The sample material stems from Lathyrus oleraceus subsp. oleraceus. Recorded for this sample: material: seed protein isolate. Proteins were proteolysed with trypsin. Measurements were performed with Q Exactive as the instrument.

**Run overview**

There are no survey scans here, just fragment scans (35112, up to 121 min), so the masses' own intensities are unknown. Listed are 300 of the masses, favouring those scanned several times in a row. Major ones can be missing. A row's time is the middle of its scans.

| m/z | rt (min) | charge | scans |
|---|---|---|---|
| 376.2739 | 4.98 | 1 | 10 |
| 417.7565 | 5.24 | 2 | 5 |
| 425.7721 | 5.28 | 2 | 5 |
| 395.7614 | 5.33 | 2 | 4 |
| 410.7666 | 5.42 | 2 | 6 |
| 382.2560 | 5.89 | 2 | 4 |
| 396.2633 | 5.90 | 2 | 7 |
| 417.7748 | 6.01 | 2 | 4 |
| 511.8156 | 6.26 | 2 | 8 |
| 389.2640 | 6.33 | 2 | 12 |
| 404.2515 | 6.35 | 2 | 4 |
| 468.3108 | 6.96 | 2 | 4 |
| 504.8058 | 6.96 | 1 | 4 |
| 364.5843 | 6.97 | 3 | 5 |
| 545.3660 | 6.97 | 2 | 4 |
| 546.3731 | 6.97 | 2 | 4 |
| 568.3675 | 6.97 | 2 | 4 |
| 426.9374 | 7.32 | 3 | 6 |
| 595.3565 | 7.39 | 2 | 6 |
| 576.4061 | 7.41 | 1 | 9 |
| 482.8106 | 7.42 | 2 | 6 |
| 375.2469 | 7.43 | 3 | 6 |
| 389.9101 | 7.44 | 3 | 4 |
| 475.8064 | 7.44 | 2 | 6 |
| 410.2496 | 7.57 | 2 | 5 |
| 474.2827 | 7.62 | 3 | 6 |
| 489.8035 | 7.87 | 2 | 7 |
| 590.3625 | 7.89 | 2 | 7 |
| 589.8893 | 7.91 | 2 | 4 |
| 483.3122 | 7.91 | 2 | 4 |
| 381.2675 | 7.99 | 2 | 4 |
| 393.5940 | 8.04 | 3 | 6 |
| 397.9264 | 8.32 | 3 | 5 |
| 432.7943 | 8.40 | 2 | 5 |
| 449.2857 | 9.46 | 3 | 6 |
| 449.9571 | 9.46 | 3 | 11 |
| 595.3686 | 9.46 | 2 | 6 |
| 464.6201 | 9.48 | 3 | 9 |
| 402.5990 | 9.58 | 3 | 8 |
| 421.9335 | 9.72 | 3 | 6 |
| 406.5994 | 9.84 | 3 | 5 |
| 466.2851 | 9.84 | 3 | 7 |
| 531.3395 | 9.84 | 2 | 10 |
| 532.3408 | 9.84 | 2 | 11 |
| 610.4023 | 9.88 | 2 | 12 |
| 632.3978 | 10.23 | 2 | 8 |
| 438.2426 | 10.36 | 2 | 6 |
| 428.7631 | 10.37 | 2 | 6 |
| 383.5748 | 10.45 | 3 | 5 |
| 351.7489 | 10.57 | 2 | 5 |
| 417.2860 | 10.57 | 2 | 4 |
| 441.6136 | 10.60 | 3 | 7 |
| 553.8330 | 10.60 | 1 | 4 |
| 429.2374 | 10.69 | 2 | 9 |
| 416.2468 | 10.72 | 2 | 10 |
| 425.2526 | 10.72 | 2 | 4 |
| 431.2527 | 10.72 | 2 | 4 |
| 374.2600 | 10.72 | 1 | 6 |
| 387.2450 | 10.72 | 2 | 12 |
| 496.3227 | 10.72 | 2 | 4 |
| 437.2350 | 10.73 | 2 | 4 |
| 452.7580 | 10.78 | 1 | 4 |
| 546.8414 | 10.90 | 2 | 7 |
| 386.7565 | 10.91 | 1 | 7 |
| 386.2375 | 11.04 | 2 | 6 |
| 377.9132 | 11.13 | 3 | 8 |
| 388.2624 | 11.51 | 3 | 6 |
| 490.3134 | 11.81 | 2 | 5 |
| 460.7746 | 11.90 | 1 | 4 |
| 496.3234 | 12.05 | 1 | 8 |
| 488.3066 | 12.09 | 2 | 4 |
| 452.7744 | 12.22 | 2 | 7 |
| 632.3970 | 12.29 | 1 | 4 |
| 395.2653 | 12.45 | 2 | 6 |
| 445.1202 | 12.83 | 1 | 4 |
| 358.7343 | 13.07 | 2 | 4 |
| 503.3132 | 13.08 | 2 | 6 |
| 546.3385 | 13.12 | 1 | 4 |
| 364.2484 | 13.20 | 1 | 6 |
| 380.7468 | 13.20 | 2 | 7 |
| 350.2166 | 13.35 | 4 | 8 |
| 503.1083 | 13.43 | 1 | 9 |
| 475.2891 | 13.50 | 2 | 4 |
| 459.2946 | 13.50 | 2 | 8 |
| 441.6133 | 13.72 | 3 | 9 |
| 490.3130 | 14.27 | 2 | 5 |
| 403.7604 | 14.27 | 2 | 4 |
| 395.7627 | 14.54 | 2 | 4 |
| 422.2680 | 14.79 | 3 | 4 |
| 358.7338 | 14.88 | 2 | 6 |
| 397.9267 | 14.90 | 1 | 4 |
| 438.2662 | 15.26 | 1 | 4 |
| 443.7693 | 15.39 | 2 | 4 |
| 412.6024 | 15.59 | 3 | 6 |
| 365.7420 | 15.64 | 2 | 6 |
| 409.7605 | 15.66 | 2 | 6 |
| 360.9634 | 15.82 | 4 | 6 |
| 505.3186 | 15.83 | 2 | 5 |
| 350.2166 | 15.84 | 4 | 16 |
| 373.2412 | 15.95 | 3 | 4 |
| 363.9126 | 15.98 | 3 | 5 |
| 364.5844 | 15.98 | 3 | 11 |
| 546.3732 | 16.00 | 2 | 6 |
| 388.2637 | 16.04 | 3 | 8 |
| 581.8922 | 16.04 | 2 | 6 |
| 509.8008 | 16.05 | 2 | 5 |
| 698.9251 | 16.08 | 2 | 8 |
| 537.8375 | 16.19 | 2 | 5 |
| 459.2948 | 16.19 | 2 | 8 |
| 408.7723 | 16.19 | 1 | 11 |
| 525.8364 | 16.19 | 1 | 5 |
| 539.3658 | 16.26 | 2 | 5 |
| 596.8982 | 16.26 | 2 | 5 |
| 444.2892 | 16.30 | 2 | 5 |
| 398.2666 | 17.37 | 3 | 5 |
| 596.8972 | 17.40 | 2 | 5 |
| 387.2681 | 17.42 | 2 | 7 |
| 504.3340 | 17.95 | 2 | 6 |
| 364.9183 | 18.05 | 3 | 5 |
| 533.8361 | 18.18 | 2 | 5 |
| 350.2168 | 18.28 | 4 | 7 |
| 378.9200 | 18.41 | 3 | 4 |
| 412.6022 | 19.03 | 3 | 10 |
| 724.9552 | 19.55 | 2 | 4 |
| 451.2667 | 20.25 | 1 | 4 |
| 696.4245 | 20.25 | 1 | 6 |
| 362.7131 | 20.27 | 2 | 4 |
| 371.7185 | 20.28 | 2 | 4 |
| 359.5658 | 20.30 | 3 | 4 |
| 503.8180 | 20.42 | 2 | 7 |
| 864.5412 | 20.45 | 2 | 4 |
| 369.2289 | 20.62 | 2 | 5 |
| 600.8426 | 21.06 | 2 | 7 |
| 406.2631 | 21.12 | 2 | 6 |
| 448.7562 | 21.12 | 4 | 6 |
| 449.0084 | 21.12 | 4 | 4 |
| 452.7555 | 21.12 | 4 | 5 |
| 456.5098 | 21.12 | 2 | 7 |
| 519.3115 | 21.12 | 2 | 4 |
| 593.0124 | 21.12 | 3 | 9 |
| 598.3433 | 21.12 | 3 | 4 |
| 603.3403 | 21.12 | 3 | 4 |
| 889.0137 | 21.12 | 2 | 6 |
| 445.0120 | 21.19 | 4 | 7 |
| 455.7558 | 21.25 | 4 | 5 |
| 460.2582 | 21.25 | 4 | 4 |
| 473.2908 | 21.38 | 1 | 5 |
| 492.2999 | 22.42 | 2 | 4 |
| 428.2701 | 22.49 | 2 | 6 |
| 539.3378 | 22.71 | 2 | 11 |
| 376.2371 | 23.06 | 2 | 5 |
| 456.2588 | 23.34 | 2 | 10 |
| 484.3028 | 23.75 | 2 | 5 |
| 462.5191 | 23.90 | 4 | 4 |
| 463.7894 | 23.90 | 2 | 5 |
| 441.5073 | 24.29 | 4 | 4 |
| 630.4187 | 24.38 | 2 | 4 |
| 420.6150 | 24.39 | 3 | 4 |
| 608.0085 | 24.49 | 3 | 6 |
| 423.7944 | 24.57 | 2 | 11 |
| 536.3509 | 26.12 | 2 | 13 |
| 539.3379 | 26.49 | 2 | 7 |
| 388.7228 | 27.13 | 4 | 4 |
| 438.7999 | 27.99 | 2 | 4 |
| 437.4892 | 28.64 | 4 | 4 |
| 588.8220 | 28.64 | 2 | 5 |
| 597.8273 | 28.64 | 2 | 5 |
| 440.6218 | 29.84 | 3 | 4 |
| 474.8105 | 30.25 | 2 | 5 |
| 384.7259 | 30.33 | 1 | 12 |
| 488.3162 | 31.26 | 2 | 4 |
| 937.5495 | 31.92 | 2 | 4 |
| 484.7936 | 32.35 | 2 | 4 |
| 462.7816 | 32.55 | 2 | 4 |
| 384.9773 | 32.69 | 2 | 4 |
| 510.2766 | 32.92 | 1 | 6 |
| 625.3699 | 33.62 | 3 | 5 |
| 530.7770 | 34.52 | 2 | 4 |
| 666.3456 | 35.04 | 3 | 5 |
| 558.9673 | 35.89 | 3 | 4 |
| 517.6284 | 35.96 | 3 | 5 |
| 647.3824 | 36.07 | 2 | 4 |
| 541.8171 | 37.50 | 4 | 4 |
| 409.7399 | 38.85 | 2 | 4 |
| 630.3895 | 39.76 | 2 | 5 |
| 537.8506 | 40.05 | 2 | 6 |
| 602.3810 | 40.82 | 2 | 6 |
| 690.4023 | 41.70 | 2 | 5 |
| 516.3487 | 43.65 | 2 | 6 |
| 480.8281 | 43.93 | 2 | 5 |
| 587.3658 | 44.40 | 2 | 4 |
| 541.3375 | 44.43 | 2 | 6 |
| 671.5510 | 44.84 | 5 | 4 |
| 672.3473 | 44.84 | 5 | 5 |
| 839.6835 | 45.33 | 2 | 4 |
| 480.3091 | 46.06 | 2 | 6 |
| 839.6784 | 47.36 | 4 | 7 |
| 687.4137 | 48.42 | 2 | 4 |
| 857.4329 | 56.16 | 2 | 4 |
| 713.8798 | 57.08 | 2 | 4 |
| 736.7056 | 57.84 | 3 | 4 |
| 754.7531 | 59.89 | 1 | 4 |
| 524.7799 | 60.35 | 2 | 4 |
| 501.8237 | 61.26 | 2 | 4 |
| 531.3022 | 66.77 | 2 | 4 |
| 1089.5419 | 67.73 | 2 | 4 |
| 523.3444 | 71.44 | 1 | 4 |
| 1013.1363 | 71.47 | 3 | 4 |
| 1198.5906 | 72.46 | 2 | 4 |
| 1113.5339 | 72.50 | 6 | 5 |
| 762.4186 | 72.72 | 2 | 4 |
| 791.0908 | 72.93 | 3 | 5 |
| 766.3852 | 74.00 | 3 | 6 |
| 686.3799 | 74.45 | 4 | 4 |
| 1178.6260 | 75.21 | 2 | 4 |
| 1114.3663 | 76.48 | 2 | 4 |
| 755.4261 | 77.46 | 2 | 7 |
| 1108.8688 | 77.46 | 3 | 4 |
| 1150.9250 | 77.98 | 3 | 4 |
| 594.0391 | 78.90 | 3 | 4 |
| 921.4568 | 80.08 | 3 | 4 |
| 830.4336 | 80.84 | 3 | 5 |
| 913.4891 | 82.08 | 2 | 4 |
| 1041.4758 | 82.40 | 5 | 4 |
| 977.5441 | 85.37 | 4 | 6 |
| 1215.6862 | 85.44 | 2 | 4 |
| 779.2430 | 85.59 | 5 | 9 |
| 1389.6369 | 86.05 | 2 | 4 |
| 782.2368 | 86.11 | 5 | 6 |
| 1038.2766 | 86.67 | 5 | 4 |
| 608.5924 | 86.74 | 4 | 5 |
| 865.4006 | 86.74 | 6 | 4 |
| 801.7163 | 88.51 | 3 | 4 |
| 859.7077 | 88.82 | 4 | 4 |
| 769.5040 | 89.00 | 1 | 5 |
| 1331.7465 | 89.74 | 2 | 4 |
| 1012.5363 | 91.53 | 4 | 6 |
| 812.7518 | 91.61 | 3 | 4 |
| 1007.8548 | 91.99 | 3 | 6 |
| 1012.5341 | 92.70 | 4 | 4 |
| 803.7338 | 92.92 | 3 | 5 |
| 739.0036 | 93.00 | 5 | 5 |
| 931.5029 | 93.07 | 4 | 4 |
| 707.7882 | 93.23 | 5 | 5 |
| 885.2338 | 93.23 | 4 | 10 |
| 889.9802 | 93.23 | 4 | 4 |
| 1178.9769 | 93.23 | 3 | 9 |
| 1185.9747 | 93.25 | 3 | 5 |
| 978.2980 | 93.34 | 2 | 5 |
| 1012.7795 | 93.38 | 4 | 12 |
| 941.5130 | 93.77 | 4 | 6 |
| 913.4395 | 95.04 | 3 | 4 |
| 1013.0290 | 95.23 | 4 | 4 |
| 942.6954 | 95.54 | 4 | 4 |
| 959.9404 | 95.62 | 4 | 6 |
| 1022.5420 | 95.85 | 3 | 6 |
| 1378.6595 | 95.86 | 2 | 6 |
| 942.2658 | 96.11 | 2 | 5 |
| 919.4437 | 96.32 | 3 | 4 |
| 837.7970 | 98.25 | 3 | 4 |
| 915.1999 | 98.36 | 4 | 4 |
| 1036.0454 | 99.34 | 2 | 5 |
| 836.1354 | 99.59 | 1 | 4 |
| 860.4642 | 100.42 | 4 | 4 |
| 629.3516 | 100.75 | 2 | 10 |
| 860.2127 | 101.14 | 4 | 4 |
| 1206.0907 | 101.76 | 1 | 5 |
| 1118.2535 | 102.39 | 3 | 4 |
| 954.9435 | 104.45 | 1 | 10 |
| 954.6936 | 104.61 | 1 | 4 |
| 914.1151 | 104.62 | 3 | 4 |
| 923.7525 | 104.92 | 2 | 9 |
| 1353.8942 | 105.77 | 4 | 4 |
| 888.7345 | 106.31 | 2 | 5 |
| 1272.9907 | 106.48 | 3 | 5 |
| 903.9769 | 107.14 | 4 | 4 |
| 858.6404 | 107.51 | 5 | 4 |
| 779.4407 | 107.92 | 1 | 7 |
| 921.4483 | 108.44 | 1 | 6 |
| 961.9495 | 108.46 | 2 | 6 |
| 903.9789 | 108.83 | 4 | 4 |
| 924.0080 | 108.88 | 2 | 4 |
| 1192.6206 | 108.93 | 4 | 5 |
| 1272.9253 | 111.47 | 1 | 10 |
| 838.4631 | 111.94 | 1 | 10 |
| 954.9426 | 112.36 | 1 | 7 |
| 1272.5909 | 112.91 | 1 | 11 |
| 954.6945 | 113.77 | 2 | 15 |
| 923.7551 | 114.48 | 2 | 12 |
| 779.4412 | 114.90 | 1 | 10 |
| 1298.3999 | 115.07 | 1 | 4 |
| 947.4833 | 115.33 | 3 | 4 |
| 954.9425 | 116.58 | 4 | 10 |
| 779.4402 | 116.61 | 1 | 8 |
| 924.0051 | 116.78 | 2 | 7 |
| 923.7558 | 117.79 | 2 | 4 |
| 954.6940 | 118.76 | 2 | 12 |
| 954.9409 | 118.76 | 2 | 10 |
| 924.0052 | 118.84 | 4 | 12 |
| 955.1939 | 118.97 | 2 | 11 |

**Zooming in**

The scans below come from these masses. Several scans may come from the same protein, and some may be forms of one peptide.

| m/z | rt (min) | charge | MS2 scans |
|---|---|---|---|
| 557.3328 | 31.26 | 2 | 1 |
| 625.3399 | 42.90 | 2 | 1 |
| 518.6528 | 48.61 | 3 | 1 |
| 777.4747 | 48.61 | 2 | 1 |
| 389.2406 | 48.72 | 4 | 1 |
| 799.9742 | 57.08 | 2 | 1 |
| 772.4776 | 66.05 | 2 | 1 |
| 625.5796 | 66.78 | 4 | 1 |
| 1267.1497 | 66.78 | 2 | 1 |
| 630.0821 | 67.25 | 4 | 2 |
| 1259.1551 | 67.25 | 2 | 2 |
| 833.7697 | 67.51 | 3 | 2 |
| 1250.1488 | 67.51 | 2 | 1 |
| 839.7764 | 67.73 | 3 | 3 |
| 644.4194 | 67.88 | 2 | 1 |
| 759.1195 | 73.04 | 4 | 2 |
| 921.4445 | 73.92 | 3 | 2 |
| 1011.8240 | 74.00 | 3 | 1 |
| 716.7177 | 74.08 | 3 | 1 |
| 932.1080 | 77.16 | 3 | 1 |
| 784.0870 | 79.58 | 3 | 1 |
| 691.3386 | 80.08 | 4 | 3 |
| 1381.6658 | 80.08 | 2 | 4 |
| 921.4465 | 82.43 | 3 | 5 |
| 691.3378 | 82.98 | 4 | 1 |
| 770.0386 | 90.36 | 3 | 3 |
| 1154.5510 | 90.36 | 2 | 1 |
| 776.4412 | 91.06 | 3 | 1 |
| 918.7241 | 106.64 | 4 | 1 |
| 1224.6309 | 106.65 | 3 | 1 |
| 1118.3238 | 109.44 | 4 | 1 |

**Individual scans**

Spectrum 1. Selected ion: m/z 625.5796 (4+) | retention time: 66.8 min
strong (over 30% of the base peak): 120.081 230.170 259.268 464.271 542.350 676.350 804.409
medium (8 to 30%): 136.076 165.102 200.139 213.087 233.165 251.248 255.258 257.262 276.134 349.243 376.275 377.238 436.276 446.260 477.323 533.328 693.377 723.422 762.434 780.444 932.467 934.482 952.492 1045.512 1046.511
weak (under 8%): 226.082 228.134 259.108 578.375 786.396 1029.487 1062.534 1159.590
Call: (+229.16)-FSPDQQNLIFQGDGYT(-18.01)TK(+229.16)
Probability correct: 0.65
From: Lectin (LECA, P02867), if the peptide is right
Fragment annotation: imm F at 120.081, imm Y at 136.076, NL-CO internal at 200.139, PD internal at 213.087, NL internal at 228.134, whole tag at 230.170, FQ internal at 276.134, a1 at 349.243, y1 at 376.275, b1 at 377.238, a2 at 436.276, b2-H2O at 446.260, b2 at 464.271, y2 at 477.323, a3 at 533.328, y3-H2O at 542.350, b4 at 676.350, y4 at 723.422, y5-H2O at 762.434, y5 at 780.444, b5-H2O at 786.396, b5 at 804.409, b6 at 932.467, y7-H2O at 934.482, y7 at 952.492, b7-NH3 at 1029.487, b7 at 1046.511, y8-H2O at 1062.534, b8 at 1159.590

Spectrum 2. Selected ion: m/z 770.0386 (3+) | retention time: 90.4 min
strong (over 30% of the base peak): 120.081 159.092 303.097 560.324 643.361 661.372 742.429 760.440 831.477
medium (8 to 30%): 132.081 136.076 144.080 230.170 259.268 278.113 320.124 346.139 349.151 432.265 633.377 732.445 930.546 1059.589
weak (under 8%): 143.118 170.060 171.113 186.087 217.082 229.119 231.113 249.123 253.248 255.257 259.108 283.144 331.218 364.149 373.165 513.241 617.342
Call: (+229.16)-TTQTVAVEFDTFYNAAWD
Probability correct: 0.99
From: Lectin (LECA, P02867)
Fragment annotation: imm F at 120.081, imm Y at 136.076, VA-CO internal at 143.118, imm W at 159.092, VA internal at 171.113, NA internal at 186.087, DT internal at 217.082, VE internal at 229.119, whole tag at 230.170, TF-H2O internal at 231.113, TF internal at 249.123, YN internal at 278.113, y2 at 320.124, b1 at 331.218, FDT-H2O internal at 346.139, YNA internal at 349.151, FDT internal at 364.149, b2 at 432.265, b3 at 560.324, a4 at 633.377, b4-H2O at 643.361, b4 at 661.372, a5 at 732.445, b5-H2O at 742.429, b5 at 760.440, b6 at 831.477, b7 at 930.546, b8 at 1059.589

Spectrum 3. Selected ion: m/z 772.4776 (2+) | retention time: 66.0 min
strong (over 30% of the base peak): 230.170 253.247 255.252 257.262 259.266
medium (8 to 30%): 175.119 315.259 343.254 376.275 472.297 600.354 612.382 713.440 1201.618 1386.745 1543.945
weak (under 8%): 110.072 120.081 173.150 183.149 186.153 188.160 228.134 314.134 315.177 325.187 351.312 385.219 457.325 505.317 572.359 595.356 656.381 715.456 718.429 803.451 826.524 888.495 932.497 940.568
Call: (+229.16)-IEQLLNVEK(+229.16)
Probability correct: 0.99
From: 26S proteasome non-ATPase regulatory subunit 12 A, variant 2 (KIW84_071340, A0A9D4ZVW5)
Fragment annotation: whole tag at 230.170, a1 at 315.259, b1 at 343.254, y1 at 376.275, b2 at 472.297, y2 at 505.317, a3 at 572.359, b3 at 600.354, b4 at 713.440, y4 at 718.429, b5 at 826.524, b6 at 940.568, prec at 1543.945

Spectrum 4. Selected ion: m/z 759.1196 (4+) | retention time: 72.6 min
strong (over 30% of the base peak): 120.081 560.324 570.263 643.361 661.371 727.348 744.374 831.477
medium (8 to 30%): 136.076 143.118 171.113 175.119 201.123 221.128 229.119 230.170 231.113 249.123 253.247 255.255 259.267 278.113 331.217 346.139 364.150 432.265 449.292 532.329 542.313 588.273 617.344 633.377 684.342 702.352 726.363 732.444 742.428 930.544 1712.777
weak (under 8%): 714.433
Against scan 2, the neutral mass is about 725.36 Da heavier. Shared peaks include scan 2's b1, b2, b3, b4, b6 and b7.
Call: (+229.16)-TTQTVAVEFDTFYNAAWDPSNRDR
Probability correct: 0.90
From: Lectin (LECA, P02867)
Fragment annotation: imm F at 120.081, imm Y at 136.076, VA-CO internal at 143.118, VA internal at 171.113, y1 at 175.119, TV internal at 201.123, TF-CO internal at 221.128, VE internal at 229.119, whole tag at 230.170, TF-H2O internal at 231.113, TF internal at 249.123, YN internal at 278.113, b1 at 331.217, FDT-H2O internal at 346.139, FDT internal at 364.150, b2 at 432.265, a3 at 532.329, b3-H2O at 542.313, b3 at 560.324, PSNRD internal at 570.263, a4 at 633.377, b4-H2O at 643.361, b4 at 661.371, y6-H2O at 726.363, y6-NH3 at 727.348, b5-H2O at 742.428, y6 at 744.374, b6 at 831.477, b7 at 930.544, y14 at 1712.777

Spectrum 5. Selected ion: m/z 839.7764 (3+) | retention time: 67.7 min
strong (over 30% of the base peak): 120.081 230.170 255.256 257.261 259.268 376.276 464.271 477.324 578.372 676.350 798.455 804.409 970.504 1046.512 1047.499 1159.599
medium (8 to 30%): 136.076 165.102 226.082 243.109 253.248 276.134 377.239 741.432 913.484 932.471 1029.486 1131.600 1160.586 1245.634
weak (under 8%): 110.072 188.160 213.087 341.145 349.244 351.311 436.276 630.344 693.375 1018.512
Call: (+229.16)-FSPDQQNLIFQGDGYTTK(+229.16)
Probability correct: 0.99
From: Lectin (LECA, P02867)
Fragment annotation: imm F at 120.081, imm Y at 136.076, PD internal at 213.087, whole tag at 230.170, QN internal at 243.109, FQ internal at 276.134, PDQ internal at 341.145, a1 at 349.244, y1 at 376.276, b1 at 377.239, a2 at 436.276, b2 at 464.271, y2 at 477.324, y3 at 578.372, b4 at 676.350, y4 at 741.432, y5 at 798.455, b5 at 804.409, y6 at 913.484, b6 at 932.471, y7 at 970.504, y16-H2O^2 at 1018.512, b7-NH3 at 1029.486, b7 at 1046.512, a8 at 1131.600, b8 at 1159.599, y9 at 1245.634

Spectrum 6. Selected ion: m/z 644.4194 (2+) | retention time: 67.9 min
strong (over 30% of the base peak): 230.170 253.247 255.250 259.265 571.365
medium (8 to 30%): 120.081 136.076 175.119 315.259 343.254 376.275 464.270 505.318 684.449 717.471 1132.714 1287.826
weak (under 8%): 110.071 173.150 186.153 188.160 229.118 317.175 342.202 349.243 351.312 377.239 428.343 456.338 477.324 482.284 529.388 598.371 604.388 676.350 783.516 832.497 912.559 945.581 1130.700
Call: (+229.16)-LLDLVEK(+229.16)
Probability correct: 0.98
From: 26S proteasome non-ATPase regulatory subunit 12 A, variant 2 (KIW84_071340, A0A9D4ZVW5)
Fragment annotation: whole tag at 230.170, a1 at 315.259, LDL internal at 342.202, b1 at 343.254, y1 at 376.275, a2 at 428.343, b2 at 456.338, y2 at 505.318, b3 at 571.365, y3 at 604.388, b4 at 684.449, y4 at 717.471, b5 at 783.516, y5 at 832.497, b6 at 912.559, y6 at 945.581, prec at 1287.826

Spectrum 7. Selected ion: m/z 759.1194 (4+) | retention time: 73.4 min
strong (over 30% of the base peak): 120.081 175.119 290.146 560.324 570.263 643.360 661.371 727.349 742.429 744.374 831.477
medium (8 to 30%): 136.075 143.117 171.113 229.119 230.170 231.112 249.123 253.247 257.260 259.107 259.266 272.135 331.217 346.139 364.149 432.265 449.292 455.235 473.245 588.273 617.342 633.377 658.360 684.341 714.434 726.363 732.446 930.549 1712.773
The same precursor as scan 4. Shared peaks include scan 4's b2, b3, b4, b6, b7, y1, y6 and y14.
Call: (+229.16)-TTQTVAVEFDTFYNAAWDPSNRDR
Probability correct: 0.90
From: Lectin (LECA, P02867)
Fragment annotation: imm F at 120.081, imm Y at 136.075, VA-CO internal at 143.117, VA internal at 171.113, y1 at 175.119, VE internal at 229.119, whole tag at 230.170, TF-H2O internal at 231.112, TF internal at 249.123, y2-H2O at 272.135, y2 at 290.146, b1 at 331.217, FDT-H2O internal at 346.139, FDT internal at 364.149, b2 at 432.265, PSNR internal at 455.235, b3 at 560.324, PSNRD internal at 570.263, a4 at 633.377, b4-H2O at 643.360, b4 at 661.371, y6-H2O at 726.363, y6-NH3 at 727.349, b5-H2O at 742.429, y6 at 744.374, b6 at 831.477, b7 at 930.549, y14 at 1712.773

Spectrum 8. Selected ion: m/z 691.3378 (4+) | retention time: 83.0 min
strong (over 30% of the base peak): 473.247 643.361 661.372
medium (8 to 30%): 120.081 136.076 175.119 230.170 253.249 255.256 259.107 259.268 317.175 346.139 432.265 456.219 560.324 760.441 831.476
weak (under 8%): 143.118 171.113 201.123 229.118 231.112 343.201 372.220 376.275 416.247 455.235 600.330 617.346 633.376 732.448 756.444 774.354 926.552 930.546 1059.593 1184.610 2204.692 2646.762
Relative to scan 7, this peptide measures about 271.13 Da lighter. Recurring here: scan 7's b2, b3, b4, b6, b7 and y1. Moved by the same mass: scan 7's y6 to 473.247 (y4 here).
Call: (+229.16)-TTQTVAVEFDTFYNAAWDPSNR
Probability correct: 0.90
From: Lectin (LECA, P02867)
Fragment annotation: imm F at 120.081, imm Y at 136.076, VA-CO internal at 143.118, VA internal at 171.113, y1 at 175.119, TV internal at 201.123, VE internal at 229.118, whole tag at 230.170, b2 at 432.265, y4-H2O at 455.235, y4-NH3 at 456.219, y4 at 473.247, b3 at 560.324, a4 at 633.376, b4-H2O at 643.361, b4 at 661.372, a5 at 732.448, b5 at 760.441, y6 at 774.354, b6 at 831.476, b7 at 930.546, b8 at 1059.593

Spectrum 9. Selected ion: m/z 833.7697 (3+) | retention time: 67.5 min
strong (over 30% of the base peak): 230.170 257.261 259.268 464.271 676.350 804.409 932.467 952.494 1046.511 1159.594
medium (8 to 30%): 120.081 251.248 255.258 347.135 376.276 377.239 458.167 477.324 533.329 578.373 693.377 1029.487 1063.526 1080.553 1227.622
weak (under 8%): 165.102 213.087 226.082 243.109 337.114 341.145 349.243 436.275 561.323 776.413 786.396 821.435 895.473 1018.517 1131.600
Compared with scan 5, the neutral mass is about 18.02 Da lighter. Shared peaks include that scan's b4, b5, b6, b7, b8, y1, y2 and y3. Shifted by that mass: that scan's y6 to 895.473, y7 to 952.494, y9 to 1227.622.
Call: (+229.16)-FSPDQQNLIFQGD(-18.01)GYTTK(+229.16)
Probability correct: 0.85
From: Lectin (LECA, P02867)
Fragment annotation: imm F at 120.081, PD internal at 213.087, whole tag at 230.170, QN internal at 243.109, PDQ internal at 341.145, a1 at 349.243, y1 at 376.276, b1 at 377.239, a2 at 436.275, b2 at 464.271, y2 at 477.324, a3 at 533.329, b3 at 561.323, y3 at 578.373, b4 at 676.350, a5 at 776.413, b5-H2O at 786.396, b5 at 804.409, y6 at 895.473, b6 at 932.467, y7 at 952.494, y16^2 at 1018.517, b7-NH3 at 1029.487, b7 at 1046.511, y8-NH3 at 1063.526, y8 at 1080.553, a8 at 1131.600, b8 at 1159.594, y9 at 1227.622

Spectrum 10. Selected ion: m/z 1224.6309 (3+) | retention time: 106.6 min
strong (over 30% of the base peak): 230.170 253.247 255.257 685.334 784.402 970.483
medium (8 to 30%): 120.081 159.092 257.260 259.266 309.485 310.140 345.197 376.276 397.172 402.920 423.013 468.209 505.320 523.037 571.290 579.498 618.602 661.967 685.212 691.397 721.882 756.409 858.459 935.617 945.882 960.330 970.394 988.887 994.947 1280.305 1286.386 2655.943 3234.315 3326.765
Call: (+229.16)-DPENVWPTESALVWGELSQAIISNDWEK(+229.16)
Probability correct: 0.90
From: Uncharacterized protein (KIW84_040507, A0A9D5AQX0)
Fragment annotation: imm W at 159.092, whole tag at 230.170, b1 at 345.197, y1 at 376.276, y2 at 505.320, b3 at 571.290, b4 at 685.334, y3 at 691.397, a5 at 756.409, b5 at 784.402, b6 at 970.483

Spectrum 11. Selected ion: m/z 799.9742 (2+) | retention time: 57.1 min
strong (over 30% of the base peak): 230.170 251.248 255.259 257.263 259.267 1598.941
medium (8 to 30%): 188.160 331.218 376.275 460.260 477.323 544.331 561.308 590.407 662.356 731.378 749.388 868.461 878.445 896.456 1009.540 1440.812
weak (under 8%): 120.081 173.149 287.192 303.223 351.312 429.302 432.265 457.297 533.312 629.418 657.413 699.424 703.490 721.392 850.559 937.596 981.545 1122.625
Call: (+229.16)-TETTSFLITK(+229.16)
Probability correct: 0.99
From: Lectin (LECA, P02867)
Fragment annotation: imm F at 120.081, whole tag at 230.170, a1 at 303.223, b1 at 331.218, y1 at 376.275, a2 at 432.265, b2 at 460.260, y2 at 477.323, a3 at 533.312, b3 at 561.308, y3 at 590.407, b4 at 662.356, y4 at 703.490, a5 at 721.392, b5-H2O at 731.378, b5 at 749.388, y5 at 850.559, a6 at 868.461, b6-H2O at 878.445, b6 at 896.456, y6 at 937.596, a7 at 981.545, b7 at 1009.540, b8 at 1122.625, prec at 1598.941

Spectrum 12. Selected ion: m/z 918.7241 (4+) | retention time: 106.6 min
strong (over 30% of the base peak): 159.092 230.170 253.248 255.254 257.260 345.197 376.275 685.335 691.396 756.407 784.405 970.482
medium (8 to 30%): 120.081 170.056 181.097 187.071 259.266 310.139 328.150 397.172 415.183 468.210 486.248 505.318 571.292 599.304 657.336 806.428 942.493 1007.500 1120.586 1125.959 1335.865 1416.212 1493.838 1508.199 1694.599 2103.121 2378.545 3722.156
Same neutral mass as scan 10, at another charge and at about the same time. Recurring here: scan 10's b1, b3, b4, b5, b6, y1, y2 and y3.
Call: (+229.16)-DPENVWPTESALVWGELSQAIISNDWEK(+229.16)
Probability correct: 0.90
From: Uncharacterized protein (KIW84_040507, A0A9D5AQX0)
Fragment annotation: imm W at 159.092, GE internal at 187.071, whole tag at 230.170, PTE-H2O internal at 310.139, PTE internal at 328.150, b1 at 345.197, y1 at 376.275, PTES internal at 415.183, y2 at 505.318, b3 at 571.292, PTESAL internal at 599.304, a4 at 657.336, b4 at 685.335, y3 at 691.396, a5 at 756.407, b5 at 784.405, y4 at 806.428, a6 at 942.493, b6 at 970.482, y6 at 1007.500, y7 at 1120.586

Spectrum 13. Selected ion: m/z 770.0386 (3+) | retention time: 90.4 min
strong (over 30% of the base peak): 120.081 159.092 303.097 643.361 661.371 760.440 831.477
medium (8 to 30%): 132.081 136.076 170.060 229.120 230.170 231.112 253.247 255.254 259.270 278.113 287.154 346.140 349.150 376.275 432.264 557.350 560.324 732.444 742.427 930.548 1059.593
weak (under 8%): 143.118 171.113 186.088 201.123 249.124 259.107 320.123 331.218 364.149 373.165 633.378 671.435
The same precursor as scan 2 and at about the same time. Shared peaks include that scan's b2, b3, b4, b5, b6, b7, b8 and y2.
Call: (+229.16)-TTQTVAVEFDTFYNAAWD
Probability correct: 0.99
From: Lectin (LECA, P02867)
Fragment annotation: imm F at 120.081, imm Y at 136.076, VA-CO internal at 143.118, imm W at 159.092, VA internal at 171.113, NA internal at 186.088, TV internal at 201.123, VE internal at 229.120, whole tag at 230.170, TF-H2O internal at 231.112, TF internal at 249.124, YN internal at 278.113, y2 at 320.123, b1 at 331.218, FDT-H2O internal at 346.140, YNA internal at 349.150, FDT internal at 364.149, b2 at 432.264, b3 at 560.324, a4 at 633.378, b4-H2O at 643.361, b4 at 661.371, a5 at 732.444, b5-H2O at 742.427, b5 at 760.440, b6 at 831.477, b7 at 930.548, b8 at 1059.593

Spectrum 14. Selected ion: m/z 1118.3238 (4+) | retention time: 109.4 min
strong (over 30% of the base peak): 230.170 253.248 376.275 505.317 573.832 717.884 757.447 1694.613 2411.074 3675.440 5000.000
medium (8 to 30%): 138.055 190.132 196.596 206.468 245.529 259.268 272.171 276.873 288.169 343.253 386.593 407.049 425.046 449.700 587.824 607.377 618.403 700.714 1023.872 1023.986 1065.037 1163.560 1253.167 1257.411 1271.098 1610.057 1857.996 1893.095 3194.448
Call: [+229.1629]-K[+229.1629]ANEEGSPYSGQDANC[+45.9877]GNTLLISLEELVEDGLLEK[+229.1629] at M+1
Probability correct: 0.55
From: 4-alpha-glucanotransferase (KIW84_052095, A0A9D5ABI3), if the peptide is right
Fragment annotation: whole tag at 230.170, y1 at 376.275, y2 at 505.317, b7^2 at 587.824, y3 at 618.403, b9^2 at 717.884, b20^2 at 1271.098, b19-NH3 at 2411.074

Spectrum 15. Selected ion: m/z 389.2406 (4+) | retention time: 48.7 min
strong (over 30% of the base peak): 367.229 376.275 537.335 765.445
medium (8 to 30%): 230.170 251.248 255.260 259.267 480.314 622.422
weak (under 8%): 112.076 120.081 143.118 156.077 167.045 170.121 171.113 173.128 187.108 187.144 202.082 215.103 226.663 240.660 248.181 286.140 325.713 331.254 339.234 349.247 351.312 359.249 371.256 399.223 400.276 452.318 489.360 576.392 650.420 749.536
Call: (+229.16)-HIGIDVNSIK(+229.16)
Probability correct: 0.99
From: Lectin (LECA, P02867)
Fragment annotation: IG-CO internal at 143.118, IG internal at 171.113, DV-CO internal at 187.108, NS internal at 202.082, DV internal at 215.103, whole tag at 230.170, b2^2 at 240.660, GID internal at 286.140, b4^2 at 325.713, a1 at 339.234, y1-NH3 at 359.249, b1 at 367.229, y1 at 376.275, IGID internal at 399.223, a2 at 452.318, b2 at 480.314, y2 at 489.360, b3 at 537.335, y3 at 576.392, a4 at 622.422, b4 at 650.420, b5 at 765.445

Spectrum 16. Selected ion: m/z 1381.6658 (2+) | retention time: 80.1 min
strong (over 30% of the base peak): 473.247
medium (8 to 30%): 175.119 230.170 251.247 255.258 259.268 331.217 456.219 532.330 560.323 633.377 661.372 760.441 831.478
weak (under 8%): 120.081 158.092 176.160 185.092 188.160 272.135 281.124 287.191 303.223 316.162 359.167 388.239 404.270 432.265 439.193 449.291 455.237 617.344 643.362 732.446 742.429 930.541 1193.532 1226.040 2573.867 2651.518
The same neutral mass as scan 8, at another charge, but 3 min earlier. The peaks in common include scan 8's b2, b3, b4, b5, b6, b7, y1 and y4.
Call: (+229.16)-TTQTVAVEFDTFYNAAWDPSNR
Probability correct: 0.90
From: Lectin (LECA, P02867)
Fragment annotation: imm F at 120.081, y1-NH3 at 158.092, y1 at 175.119, PS internal at 185.092, whole tag at 230.170, y2-NH3 at 272.135, a1 at 303.223, b1 at 331.217, y3-NH3 at 359.167, a2 at 404.270, b2 at 432.265, y4-H2O at 455.237, y4-NH3 at 456.219, y4 at 473.247, a3 at 532.330, b3 at 560.323, a4 at 633.377, b4-H2O at 643.362, b4 at 661.372, a5 at 732.446, b5-H2O at 742.429, b5 at 760.441, b6 at 831.478, b7 at 930.541, y10 at 1193.532

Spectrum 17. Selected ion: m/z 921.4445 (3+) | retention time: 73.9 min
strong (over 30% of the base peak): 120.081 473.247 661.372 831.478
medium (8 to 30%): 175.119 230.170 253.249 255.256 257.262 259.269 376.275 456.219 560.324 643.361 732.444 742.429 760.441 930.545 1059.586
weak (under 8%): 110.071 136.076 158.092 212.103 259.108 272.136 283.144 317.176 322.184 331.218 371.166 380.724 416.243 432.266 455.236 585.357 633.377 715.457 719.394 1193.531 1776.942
The same neutral mass as scan 16, in a different charge state, but 6 min earlier. Recurring here: scan 16's b3, b4, b5, b6, b7, y1, y4 and y10.
Call: (+229.16)-TTQTVAVEFDTFYNAAWDPSNR
Probability correct: 0.99
From: Lectin (LECA, P02867)
Fragment annotation: imm F at 120.081, imm Y at 136.076, y1-NH3 at 158.092, y1 at 175.119, whole tag at 230.170, y2-NH3 at 272.136, b1 at 331.218, b2 at 432.266, y4-H2O at 455.236, y4-NH3 at 456.219, y4 at 473.247, b3 at 560.324, a4 at 633.377, b4-H2O at 643.361, b4 at 661.372, a5 at 732.444, b5-H2O at 742.429, b5 at 760.441, b6 at 831.478, b7 at 930.545, b8 at 1059.586, y10 at 1193.531

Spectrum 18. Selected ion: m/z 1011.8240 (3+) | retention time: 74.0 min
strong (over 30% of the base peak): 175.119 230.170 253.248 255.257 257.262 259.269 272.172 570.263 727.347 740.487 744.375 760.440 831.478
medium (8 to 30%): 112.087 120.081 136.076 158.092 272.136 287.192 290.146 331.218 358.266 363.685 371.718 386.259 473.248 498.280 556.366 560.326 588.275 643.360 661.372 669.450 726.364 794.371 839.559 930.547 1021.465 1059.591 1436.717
Same neutral mass as scan 4, in a different charge state. The peaks in common include scan 4's b1, b3, b4, b6, b7, y1 and y6.
Call: (+229.16)-TTQTVAVEFDTFYNAAWDPSNRDR
Probability correct: 0.90
From: Lectin (LECA, P02867)
Fragment annotation: imm R-NH3 at 112.087, imm F at 120.081, imm Y at 136.076, y1-NH3 at 158.092, y1 at 175.119, whole tag at 230.170, y2-H2O at 272.136, y2 at 290.146, b1 at 331.218, y6-H2O^2 at 363.685, b3 at 560.326, PSNRD internal at 570.263, b4-H2O at 643.360, b4 at 661.372, y6-H2O at 726.364, y6-NH3 at 727.347, y6 at 744.375, b5 at 760.440, b6 at 831.478, b7 at 930.547, b8 at 1059.591

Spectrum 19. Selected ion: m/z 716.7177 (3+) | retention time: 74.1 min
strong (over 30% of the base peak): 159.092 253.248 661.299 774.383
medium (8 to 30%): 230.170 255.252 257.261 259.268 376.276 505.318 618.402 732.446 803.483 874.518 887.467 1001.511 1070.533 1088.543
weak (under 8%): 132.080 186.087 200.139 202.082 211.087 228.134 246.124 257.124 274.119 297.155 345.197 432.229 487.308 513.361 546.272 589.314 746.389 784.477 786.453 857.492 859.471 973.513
Call: (+229.16)-DSNDILNSWAANLEK(+229.16)
Probability correct: 0.99
From: 26S proteasome non-ATPase regulatory subunit 12 A, variant 2 (KIW84_071340, A0A9D4ZVW5)
Fragment annotation: imm W at 159.092, AN internal at 186.087, LN-CO internal at 200.139, SN internal at 202.082, LN internal at 228.134, whole tag at 230.170, SW-CO internal at 246.124, AAN internal at 257.124, SW internal at 274.119, b1 at 345.197, y1 at 376.276, b2 at 432.229, y2-H2O at 487.308, y2 at 505.318, b3 at 546.272, y3 at 618.402, b4 at 661.299, y4 at 732.446, a5 at 746.389, b5 at 774.383, y5-NH3 at 786.453, y5 at 803.483, y6-NH3 at 857.492, a6 at 859.471, y6 at 874.518, b6 at 887.467, a7 at 973.513, b7 at 1001.511, b8-H2O at 1070.533, b8 at 1088.543

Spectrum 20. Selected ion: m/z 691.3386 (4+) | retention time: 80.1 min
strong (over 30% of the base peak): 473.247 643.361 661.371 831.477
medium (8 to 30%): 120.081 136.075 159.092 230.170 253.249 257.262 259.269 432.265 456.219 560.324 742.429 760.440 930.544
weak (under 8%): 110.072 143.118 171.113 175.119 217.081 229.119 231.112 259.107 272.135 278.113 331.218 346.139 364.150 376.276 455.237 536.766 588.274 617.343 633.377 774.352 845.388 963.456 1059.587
The same precursor as scan 8, but 3 min earlier. The peaks in common include scan 8's b4, b5, b6, b7, b8, y1, y4 and y6.
Call: (+229.16)-TTQTVAVEFDTFYNAAWDPSNR
Probability correct: 0.99
From: Lectin (LECA, P02867)
Fragment annotation: imm F at 120.081, imm Y at 136.075, VA-CO internal at 143.118, imm W at 159.092, VA internal at 171.113, y1 at 175.119, DT internal at 217.081, VE internal at 229.119, whole tag at 230.170, y2-NH3 at 272.135, YN internal at 278.113, b1 at 331.218, FDT-H2O internal at 346.139, FDT internal at 364.150, b2 at 432.265, y4-H2O at 455.237, y4-NH3 at 456.219, y4 at 473.247, b3 at 560.324, y5 at 588.274, a4 at 633.377, b4-H2O at 643.361, b4 at 661.371, b5-H2O at 742.429, b5 at 760.440, y6 at 774.352, b6 at 831.477, y7 at 845.388, b7 at 930.544, b8 at 1059.587

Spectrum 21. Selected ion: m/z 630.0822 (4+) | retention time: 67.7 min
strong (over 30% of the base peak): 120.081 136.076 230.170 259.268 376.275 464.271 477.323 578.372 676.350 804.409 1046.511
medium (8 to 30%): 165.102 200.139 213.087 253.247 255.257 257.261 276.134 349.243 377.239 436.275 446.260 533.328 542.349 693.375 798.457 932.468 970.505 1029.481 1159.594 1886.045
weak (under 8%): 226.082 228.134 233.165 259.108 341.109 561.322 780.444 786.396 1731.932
The same neutral mass as scan 5, in a different charge state and at about the same time. The peaks in common include that scan's b6, b7, b8, y1, y2, y3, y5 and y7.
Call: (+229.16)-FSPDQQNLIFQGDGYTTK(+229.16)
Probability correct: 0.99
From: Lectin (LECA, P02867)
Fragment annotation: imm F at 120.081, imm Y at 136.076, NL-CO internal at 200.139, PD internal at 213.087, NL internal at 228.134, whole tag at 230.170, FQ internal at 276.134, a1 at 349.243, y1 at 376.275, b1 at 377.239, a2 at 436.275, b2-H2O at 446.260, b2 at 464.271, y2 at 477.323, a3 at 533.328, b3 at 561.322, y3 at 578.372, b4 at 676.350, y5-H2O at 780.444, b5-H2O at 786.396, y5 at 798.457, b5 at 804.409, b6 at 932.468, y7 at 970.505, b7-NH3 at 1029.481, b7 at 1046.511, b8 at 1159.594

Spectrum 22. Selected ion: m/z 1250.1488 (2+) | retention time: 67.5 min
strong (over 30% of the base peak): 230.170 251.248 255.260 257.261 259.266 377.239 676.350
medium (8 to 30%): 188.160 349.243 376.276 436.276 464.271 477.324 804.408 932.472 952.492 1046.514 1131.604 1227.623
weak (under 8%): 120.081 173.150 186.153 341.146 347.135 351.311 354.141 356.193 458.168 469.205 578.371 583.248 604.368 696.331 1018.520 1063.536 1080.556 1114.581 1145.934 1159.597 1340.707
Same neutral mass as scan 9, in a different charge state and at about the same time. Recurring here: scan 9's b8, y1, y2, y3, y7, y8, y9 and y16^2.
Call: (+229.16)-FSPDQQNLIFQGD(-18.01)GYTTK(+229.16)
Probability correct: 0.85
From: Lectin (LECA, P02867)
Fragment annotation: imm F at 120.081, whole tag at 230.170, PDQ internal at 341.146, a1 at 349.243, QNL internal at 356.193, y1 at 376.276, b1 at 377.239, a2 at 436.276, b2 at 464.271, PDQQ internal at 469.205, y2 at 477.324, y3 at 578.371, PDQQN internal at 583.248, b4 at 676.350, PDQQNL internal at 696.331, b5 at 804.408, b6 at 932.472, y7 at 952.492, y16^2 at 1018.520, b7 at 1046.514, y8-NH3 at 1063.536, y8 at 1080.556, a8 at 1131.604, b8 at 1159.597, y9 at 1227.623, y10 at 1340.707

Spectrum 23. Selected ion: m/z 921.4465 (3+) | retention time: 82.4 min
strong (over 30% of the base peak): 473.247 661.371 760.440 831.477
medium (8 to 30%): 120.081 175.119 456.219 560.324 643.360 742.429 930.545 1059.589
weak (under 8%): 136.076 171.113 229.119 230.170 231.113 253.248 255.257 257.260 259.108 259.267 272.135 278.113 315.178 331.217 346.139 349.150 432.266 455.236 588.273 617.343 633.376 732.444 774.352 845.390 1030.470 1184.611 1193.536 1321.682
Same neutral mass as scan 16, at another charge, but 2 min later. Recurring here: that scan's b3, b4, b5, b6, b7, y1, y4 and y10.
Call: (+229.16)-TTQTVAVEFDTFYNAAWDPSNR
Probability correct: 0.99
From: Lectin (LECA, P02867)
Fragment annotation: imm F at 120.081, imm Y at 136.076, VA internal at 171.113, y1 at 175.119, VE internal at 229.119, whole tag at 230.170, y2-NH3 at 272.135, YN internal at 278.113, b1 at 331.217, YNA internal at 349.150, b2 at 432.266, y4-H2O at 455.236, y4-NH3 at 456.219, y4 at 473.247, b3 at 560.324, y5 at 588.273, a4 at 633.376, b4-H2O at 643.360, b4 at 661.371, a5 at 732.444, b5-H2O at 742.429, b5 at 760.440, y6 at 774.352, b6 at 831.477, y7 at 845.390, b7 at 930.545, y9 at 1030.470, b8 at 1059.589, y10 at 1193.536, b10 at 1321.682

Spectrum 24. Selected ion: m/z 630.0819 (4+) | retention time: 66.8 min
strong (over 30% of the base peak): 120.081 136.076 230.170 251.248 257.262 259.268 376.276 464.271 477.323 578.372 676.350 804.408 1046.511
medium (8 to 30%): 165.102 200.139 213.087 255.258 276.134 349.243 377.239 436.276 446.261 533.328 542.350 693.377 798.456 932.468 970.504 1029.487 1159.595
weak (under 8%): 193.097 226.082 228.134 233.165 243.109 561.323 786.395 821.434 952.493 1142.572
Same precursor as scan 21. The peaks in common include scan 21's b6, b7, b8, y1, y2, y3, y5 and y7.
Call: (+229.16)-FSPDQQNLIFQGDGYTTK(+229.16)
Probability correct: 0.99
From: Lectin (LECA, P02867)
Fragment annotation: imm F at 120.081, imm Y at 136.076, NL-CO internal at 200.139, PD internal at 213.087, NL internal at 228.134, whole tag at 230.170, QN internal at 243.109, FQ internal at 276.134, a1 at 349.243, y1 at 376.276, b1 at 377.239, a2 at 436.276, b2-H2O at 446.261, b2 at 464.271, y2 at 477.323, a3 at 533.328, b3 at 561.323, y3 at 578.372, b4 at 676.350, b5-H2O at 786.395, y5 at 798.456, b5 at 804.408, b6 at 932.468, y7-H2O at 952.493, y7 at 970.504, b7-NH3 at 1029.487, b7 at 1046.511, b8-NH3 at 1142.572, b8 at 1159.595

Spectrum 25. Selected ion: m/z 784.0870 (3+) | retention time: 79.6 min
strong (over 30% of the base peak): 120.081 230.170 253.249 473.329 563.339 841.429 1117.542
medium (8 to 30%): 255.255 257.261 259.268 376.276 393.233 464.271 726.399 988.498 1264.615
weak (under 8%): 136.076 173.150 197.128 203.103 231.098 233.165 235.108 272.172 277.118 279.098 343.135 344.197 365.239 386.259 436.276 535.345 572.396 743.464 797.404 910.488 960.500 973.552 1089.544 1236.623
Call: (+229.16)-YAVYDFEFITEGNVPK(+229.16)
Probability correct: 0.99
From: Actin-depolymerizing factor 3 (KIW84_071698, A0A9D4VK68)
Fragment annotation: imm F at 120.081, imm Y at 136.076, VP internal at 197.128, TE-CO internal at 203.103, whole tag at 230.170, TE internal at 231.098, FE internal at 277.118, YD internal at 279.098, a1 at 365.239, y1 at 376.276, b1 at 393.233, a2 at 436.276, b2 at 464.271, y2 at 473.329, a3 at 535.345, b3 at 563.339, y3 at 572.396, b4 at 726.399, y5 at 743.464, b5 at 841.429, a6 at 960.500, y7 at 973.552, b6 at 988.498, a7 at 1089.544, b7 at 1117.542, b8 at 1264.615

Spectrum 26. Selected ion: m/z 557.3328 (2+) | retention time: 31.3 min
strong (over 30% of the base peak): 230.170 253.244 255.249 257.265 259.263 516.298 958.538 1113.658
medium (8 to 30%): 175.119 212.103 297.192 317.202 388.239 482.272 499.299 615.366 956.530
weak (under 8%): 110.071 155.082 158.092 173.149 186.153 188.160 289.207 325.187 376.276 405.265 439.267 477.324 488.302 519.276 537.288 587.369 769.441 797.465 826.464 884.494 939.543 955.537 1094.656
Call: (+229.16)-SAQVPGGIR
Probability correct: 0.99
From: Serine hydroxymethyltransferase (KIW84_015154, A0A9D5H0J0)
Fragment annotation: y1-NH3 at 158.092, y1 at 175.119, PGG internal at 212.103, whole tag at 230.170, a1 at 289.207, b1 at 317.202, QVP internal at 325.187, b2 at 388.239, y5-NH3 at 482.272, a3 at 488.302, y5 at 499.299, b3 at 516.298, a4 at 587.369, b4 at 615.366, b6 at 769.441, y8 at 797.465, b7 at 826.464, b8 at 939.543, prec at 1113.658

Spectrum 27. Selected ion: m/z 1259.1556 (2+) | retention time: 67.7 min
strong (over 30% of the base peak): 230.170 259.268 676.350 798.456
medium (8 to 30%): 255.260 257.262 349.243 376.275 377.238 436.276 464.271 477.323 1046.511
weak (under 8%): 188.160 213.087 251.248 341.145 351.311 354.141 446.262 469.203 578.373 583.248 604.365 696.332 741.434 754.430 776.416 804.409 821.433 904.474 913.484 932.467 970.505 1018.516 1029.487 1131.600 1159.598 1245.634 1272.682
The same neutral mass as scan 24, in a different charge state. Recurring here: scan 24's b6, b7, b8, y1, y2, y3, y5 and y7.
Call: (+229.16)-FSPDQQNLIFQGDGYTTK(+229.16)
Probability correct: 0.99
From: Lectin (LECA, P02867)
Fragment annotation: PD internal at 213.087, whole tag at 230.170, PDQ internal at 341.145, a1 at 349.243, y1 at 376.275, b1 at 377.238, a2 at 436.276, b2-H2O at 446.262, b2 at 464.271, PDQQ internal at 469.203, y2 at 477.323, y3 at 578.373, PDQQN internal at 583.248, b4 at 676.350, PDQQNL internal at 696.332, y4 at 741.434, a5 at 776.416, y5 at 798.456, b5 at 804.409, a6 at 904.474, y6 at 913.484, b6 at 932.467, y7 at 970.505, y16-H2O^2 at 1018.516, b7-NH3 at 1029.487, b7 at 1046.511, a8 at 1131.600, b8 at 1159.598, y9 at 1245.634, b9 at 1272.682

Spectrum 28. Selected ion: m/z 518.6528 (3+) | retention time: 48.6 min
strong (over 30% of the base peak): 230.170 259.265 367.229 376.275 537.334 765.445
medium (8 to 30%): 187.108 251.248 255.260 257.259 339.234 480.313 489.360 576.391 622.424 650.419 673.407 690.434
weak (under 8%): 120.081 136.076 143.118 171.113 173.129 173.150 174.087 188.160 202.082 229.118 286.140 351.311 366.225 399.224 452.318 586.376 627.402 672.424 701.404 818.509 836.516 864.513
The same neutral mass as scan 15, at another charge and at about the same time. The peaks in common include scan 15's b1, b2, b3, b4, b5, y1, y2 and y3.
Call: (+229.16)-HIGIDVNSIK(+229.16)
Probability correct: 0.99
From: Lectin (LECA, P02867)
Fragment annotation: IG-CO internal at 143.118, IG internal at 171.113, NS-CO internal at 174.087, NS internal at 202.082, ID internal at 229.118, whole tag at 230.170, GID internal at 286.140, a1 at 339.234, b1 at 367.229, y1 at 376.275, IGID internal at 399.224, a2 at 452.318, b2 at 480.313, y2 at 489.360, b3 at 537.334, y3 at 576.391, a4 at 622.424, b4 at 650.419, y4-H2O at 672.424, y4-NH3 at 673.407, y4 at 690.434, b5 at 765.445, a6 at 836.516, b6 at 864.513

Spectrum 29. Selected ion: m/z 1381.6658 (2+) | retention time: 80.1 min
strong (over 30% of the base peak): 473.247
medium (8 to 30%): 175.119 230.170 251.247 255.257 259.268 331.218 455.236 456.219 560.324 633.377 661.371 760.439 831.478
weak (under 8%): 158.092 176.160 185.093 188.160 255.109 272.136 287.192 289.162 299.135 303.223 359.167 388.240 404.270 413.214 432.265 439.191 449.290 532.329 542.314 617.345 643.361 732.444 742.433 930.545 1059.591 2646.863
The same precursor as scan 16 and at about the same time. Shared peaks include scan 16's b2, b3, b4, b5, b6, b7, y1 and y4.
Call: (+229.16)-TTQTVAVEFDTFYNAAWDPSNR
Probability correct: 0.99
From: Lectin (LECA, P02867)
Fragment annotation: y1-NH3 at 158.092, y1 at 175.119, PS internal at 185.093, whole tag at 230.170, y2-NH3 at 272.136, y2 at 289.162, PSN internal at 299.135, a1 at 303.223, b1 at 331.218, y3-NH3 at 359.167, a2 at 404.270, b2 at 432.265, y4-H2O at 455.236, y4-NH3 at 456.219, y4 at 473.247, a3 at 532.329, b3-H2O at 542.314, b3 at 560.324, a4 at 633.377, b4-H2O at 643.361, b4 at 661.371, a5 at 732.444, b5-H2O at 742.433, b5 at 760.439, b6 at 831.478, b7 at 930.545, b8 at 1059.591

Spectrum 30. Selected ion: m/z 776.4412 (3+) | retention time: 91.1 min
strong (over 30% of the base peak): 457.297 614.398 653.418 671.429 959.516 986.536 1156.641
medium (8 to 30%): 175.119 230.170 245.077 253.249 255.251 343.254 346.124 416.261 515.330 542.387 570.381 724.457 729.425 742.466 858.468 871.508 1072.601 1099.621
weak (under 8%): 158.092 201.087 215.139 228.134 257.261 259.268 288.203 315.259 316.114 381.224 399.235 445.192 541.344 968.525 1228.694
Call: (+229.16)-INITAEDLGVITEDVVQLR
Probability correct: 0.99
From: 4-alpha-glucanotransferase (KIW84_052095, A0A9D5ABI3)
Fragment annotation: y1-NH3 at 158.092, y1 at 175.119, AE internal at 201.087, IT internal at 215.139, NI internal at 228.134, whole tag at 230.170, ED internal at 245.077, y2 at 288.203, a1 at 315.259, AED internal at 316.114, b1 at 343.254, TED internal at 346.124, y3-NH3 at 399.235, y3 at 416.261, TEDV internal at 445.192, b2 at 457.297, y4 at 515.330, a3 at 542.387, b3 at 570.381, y5 at 614.398, b4-H2O at 653.418, b4 at 671.429, b5-H2O at 724.457, y6 at 729.425, b5 at 742.466, y7 at 858.468, b6 at 871.508, y8 at 959.516, b7-H2O at 968.525, b7 at 986.536, y9 at 1072.601, b8 at 1099.621, b9 at 1156.641, y11 at 1228.694

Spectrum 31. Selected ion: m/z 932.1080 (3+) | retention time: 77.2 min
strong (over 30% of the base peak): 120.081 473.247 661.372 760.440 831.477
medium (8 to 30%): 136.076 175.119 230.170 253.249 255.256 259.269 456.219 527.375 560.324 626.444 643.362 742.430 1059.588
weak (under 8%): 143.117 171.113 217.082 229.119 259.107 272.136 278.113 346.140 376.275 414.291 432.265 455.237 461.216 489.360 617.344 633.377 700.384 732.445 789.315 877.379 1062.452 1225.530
Against scan 20, this peptide measures about 31.98 Da heavier. Recurring here: scan 20's b2, b3, b4, b5, b6, b8, y1 and y4. Shifted by that mass: that scan's y7 to 877.379.
Call: (+229.16)-TTQTVAVEFDTFYNAAW(+31.99)DPSNR
Probability correct: 0.85
From: Lectin (LECA, P02867)
Fragment annotation: imm F at 120.081, imm Y at 136.076, VA-CO internal at 143.117, VA internal at 171.113, y1 at 175.119, DT internal at 217.082, VE internal at 229.119, whole tag at 230.170, y2-NH3 at 272.136, YN internal at 278.113, b2 at 432.265, y4-H2O at 455.237, y4-NH3 at 456.219, y4 at 473.247, b3 at 560.324, a4 at 633.377, b4-H2O at 643.362, b4 at 661.372, a5 at 732.445, b5-H2O at 742.430, b5 at 760.440, y6-NH3 at 789.315, b6 at 831.477, y7 at 877.379, b8 at 1059.588, y9 at 1062.452, y10 at 1225.530

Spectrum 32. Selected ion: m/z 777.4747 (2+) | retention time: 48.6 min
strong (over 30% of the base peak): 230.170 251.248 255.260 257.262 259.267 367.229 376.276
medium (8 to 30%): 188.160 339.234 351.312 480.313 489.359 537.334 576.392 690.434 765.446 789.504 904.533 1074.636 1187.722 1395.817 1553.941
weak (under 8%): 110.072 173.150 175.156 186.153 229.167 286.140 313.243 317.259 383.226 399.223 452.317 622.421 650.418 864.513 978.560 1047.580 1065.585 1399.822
The same neutral mass as scan 15, in a different charge state and at about the same time. Recurring here: scan 15's b1, b2, b3, b4, b5, y1, y2 and y3.
Call: (+229.16)-HIGIDVNSIK(+229.16)
Probability correct: 0.99
From: Lectin (LECA, P02867)
Fragment annotation: imm H at 110.072, whole tag at 230.170, GID internal at 286.140, a1 at 339.234, b1 at 367.229, y1 at 376.276, b5^2 at 383.226, IGID internal at 399.223, a2 at 452.317, b2 at 480.313, y2 at 489.359, b3 at 537.334, y3 at 576.392, a4 at 622.421, b4 at 650.418, y4 at 690.434, b5 at 765.446, y5 at 789.504, b6 at 864.513, y6 at 904.533, b7 at 978.560, b8-H2O at 1047.580, b8 at 1065.585, y8 at 1074.636, y9 at 1187.722, prec at 1553.941

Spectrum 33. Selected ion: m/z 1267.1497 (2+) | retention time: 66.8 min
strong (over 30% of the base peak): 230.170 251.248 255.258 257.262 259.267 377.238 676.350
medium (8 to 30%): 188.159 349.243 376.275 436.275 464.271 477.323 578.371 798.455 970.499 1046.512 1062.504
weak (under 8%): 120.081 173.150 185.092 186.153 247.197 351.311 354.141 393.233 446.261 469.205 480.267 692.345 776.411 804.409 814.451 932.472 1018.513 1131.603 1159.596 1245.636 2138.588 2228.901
Call: unassigned

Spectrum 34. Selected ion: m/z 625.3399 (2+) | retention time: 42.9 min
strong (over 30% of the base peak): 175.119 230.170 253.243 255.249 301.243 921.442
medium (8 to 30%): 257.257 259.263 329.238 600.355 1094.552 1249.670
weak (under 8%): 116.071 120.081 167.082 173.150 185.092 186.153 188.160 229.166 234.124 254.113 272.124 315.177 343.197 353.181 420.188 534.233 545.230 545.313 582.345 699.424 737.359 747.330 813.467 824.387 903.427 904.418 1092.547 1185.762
Call: (+229.16)-VPSSVNFDR
Probability correct: 0.99
From: 4-alpha-glucanotransferase (KIW84_052095, A0A9D5ABI3)
Fragment annotation: imm F at 120.081, y1 at 175.119, whole tag at 230.170, PSS-H2O internal at 254.113, PSS internal at 272.124, a1 at 301.243, b1 at 329.238, y3-NH3 at 420.188, y4-NH3 at 534.233, b4-H2O at 582.345, b4 at 600.355, b5 at 699.424, y6 at 737.359, b6 at 813.467, y7 at 824.387, y8-H2O at 903.427, y8-NH3 at 904.418, y8 at 921.442, prec at 1249.670

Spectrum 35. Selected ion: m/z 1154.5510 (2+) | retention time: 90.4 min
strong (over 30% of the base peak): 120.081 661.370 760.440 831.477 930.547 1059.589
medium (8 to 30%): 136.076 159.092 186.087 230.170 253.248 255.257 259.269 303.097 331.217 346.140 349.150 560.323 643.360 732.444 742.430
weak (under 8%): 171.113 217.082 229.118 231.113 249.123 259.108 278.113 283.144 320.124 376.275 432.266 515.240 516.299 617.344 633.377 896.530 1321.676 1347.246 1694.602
The same neutral mass as scan 2, in a different charge state and at about the same time. Recurring here: that scan's b2, b3, b4, b5, b6, b7, b8 and y2.
Call: (+229.16)-TTQTVAVEFDTFYNAAWD
Probability correct: 0.99
From: Lectin (LECA, P02867)
Fragment annotation: imm F at 120.081, imm Y at 136.076, imm W at 159.092, VA internal at 171.113, NA internal at 186.087, DT internal at 217.082, VE internal at 229.118, whole tag at 230.170, TF-H2O internal at 231.113, TF internal at 249.123, YN internal at 278.113, y2 at 320.124, b1 at 331.217, YNA internal at 349.150, b2 at 432.266, b3 at 560.323, a4 at 633.377, b4-H2O at 643.360, b4 at 661.370, a5 at 732.444, b5-H2O at 742.430, b5 at 760.440, b6 at 831.477, b7 at 930.547, b8 at 1059.589, b10 at 1321.676

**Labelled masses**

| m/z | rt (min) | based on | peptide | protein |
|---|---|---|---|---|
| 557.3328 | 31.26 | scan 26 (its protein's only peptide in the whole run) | (+229.16)-SAQVPGGIR | Serine hydroxymethyltransferase (A0A9D5H0J0) (rests on one peptide) |
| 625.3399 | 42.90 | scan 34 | (+229.16)-VPSSVNFDR | 4-alpha-glucanotransferase (A0A9D5ABI3) |
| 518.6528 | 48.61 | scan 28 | (+229.16)-HIGIDVNSIK(+229.16) | LECA |
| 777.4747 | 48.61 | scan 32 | (+229.16)-HIGIDVNSIK(+229.16) | LECA |
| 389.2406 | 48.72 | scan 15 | (+229.16)-HIGIDVNSIK(+229.16) | LECA |
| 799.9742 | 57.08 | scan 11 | (+229.16)-TETTSFLITK(+229.16) | LECA |
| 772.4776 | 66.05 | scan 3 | (+229.16)-IEQLLNVEK(+229.16) | 26S proteasome non-ATPase regulatory subunit 12 A, variant 2 (A0A9D4ZVW5) |
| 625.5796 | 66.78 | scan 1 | (+229.16)-FSPDQQNLIFQGDGYT(-18.01)TK(+229.16) (uncertain) | LECA, if the peptide is right |
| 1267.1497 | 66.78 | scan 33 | unknown | - |
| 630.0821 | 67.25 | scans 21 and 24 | (+229.16)-FSPDQQNLIFQGDGYTTK(+229.16) | LECA |
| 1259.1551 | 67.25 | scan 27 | (+229.16)-FSPDQQNLIFQGDGYTTK(+229.16) | LECA |
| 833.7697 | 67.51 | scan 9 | (+229.16)-FSPDQQNLIFQGD(-18.01)GYTTK(+229.16) | LECA |
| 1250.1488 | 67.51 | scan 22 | (+229.16)-FSPDQQNLIFQGD(-18.01)GYTTK(+229.16) | LECA |
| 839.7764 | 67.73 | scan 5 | (+229.16)-FSPDQQNLIFQGDGYTTK(+229.16) | LECA |
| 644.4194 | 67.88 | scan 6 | (+229.16)-LLDLVEK(+229.16) | 26S proteasome non-ATPase regulatory subunit 12 A, variant 2 (A0A9D4ZVW5) |
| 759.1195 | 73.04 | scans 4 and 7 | (+229.16)-TTQTVAVEFDTFYNAAWDPSNRDR | LECA |
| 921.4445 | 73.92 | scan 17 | (+229.16)-TTQTVAVEFDTFYNAAWDPSNR | LECA |
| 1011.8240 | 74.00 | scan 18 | (+229.16)-TTQTVAVEFDTFYNAAWDPSNRDR | LECA |
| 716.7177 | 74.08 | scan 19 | (+229.16)-DSNDILNSWAANLEK(+229.16) | 26S proteasome non-ATPase regulatory subunit 12 A, variant 2 (A0A9D4ZVW5) |
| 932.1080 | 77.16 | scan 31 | (+229.16)-TTQTVAVEFDTFYNAAW(+31.99)DPSNR | LECA |
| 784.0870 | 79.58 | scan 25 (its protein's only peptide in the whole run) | (+229.16)-YAVYDFEFITEGNVPK(+229.16) | Actin-depolymerizing factor 3 (A0A9D4VK68) (rests on one peptide) |
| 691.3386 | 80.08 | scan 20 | (+229.16)-TTQTVAVEFDTFYNAAWDPSNR | LECA |
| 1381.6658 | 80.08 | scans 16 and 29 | (+229.16)-TTQTVAVEFDTFYNAAWDPSNR | LECA |
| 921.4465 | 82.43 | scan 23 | (+229.16)-TTQTVAVEFDTFYNAAWDPSNR | LECA |
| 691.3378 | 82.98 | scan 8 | (+229.16)-TTQTVAVEFDTFYNAAWDPSNR | LECA |
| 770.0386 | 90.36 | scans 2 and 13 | (+229.16)-TTQTVAVEFDTFYNAAWD | LECA |
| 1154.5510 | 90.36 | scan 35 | (+229.16)-TTQTVAVEFDTFYNAAWD | LECA |
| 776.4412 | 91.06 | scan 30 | (+229.16)-INITAEDLGVITEDVVQLR | 4-alpha-glucanotransferase (A0A9D5ABI3) |
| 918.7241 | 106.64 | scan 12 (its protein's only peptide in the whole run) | (+229.16)-DPENVWPTESALVWGELSQAIISNDWEK(+229.16) | Uncharacterized protein (A0A9D5AQX0) (rests on one peptide) |
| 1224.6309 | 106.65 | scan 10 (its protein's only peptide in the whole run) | (+229.16)-DPENVWPTESALVWGELSQAIISNDWEK(+229.16) | Uncharacterized protein (A0A9D5AQX0) (rests on one peptide) |
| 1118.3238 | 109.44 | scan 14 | [+229.1629]-K[+229.1629]ANEEGSPYSGQDANC[+45.9877]GNTLLISLEELVEDGLLEK[+229.1629] at M+1 (uncertain) | 4-alpha-glucanotransferase (A0A9D5ABI3), if the peptide is right |

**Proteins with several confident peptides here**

- Scans 2, 4, 5, 7, 8, 9, 11, 13, 15, 16, 17, 18, 20, 21, 22, 23, 24, 27, 28, 29, 31, 32 and 35: 6 peptides of Lectin (LECA, P02867). These scans cover residues 31-58 and 142-175 of its 275 residues. Scan 1 may belong here too.
- Scans 3, 6 and 19: 3 peptides of 26S proteasome non-ATPase regulatory subunit 12 A, variant 2 (KIW84_071340, A0A9D4ZVW5). These scans cover residues 11-19 and 402-423 of its 441 residues.
- Scans 30 and 34: 2 peptides of 4-alpha-glucanotransferase (KIW84_052095, A0A9D5ABI3). These scans cover residues 411-429 and 546-554 of its 572 residues. Scan 14 may belong here too.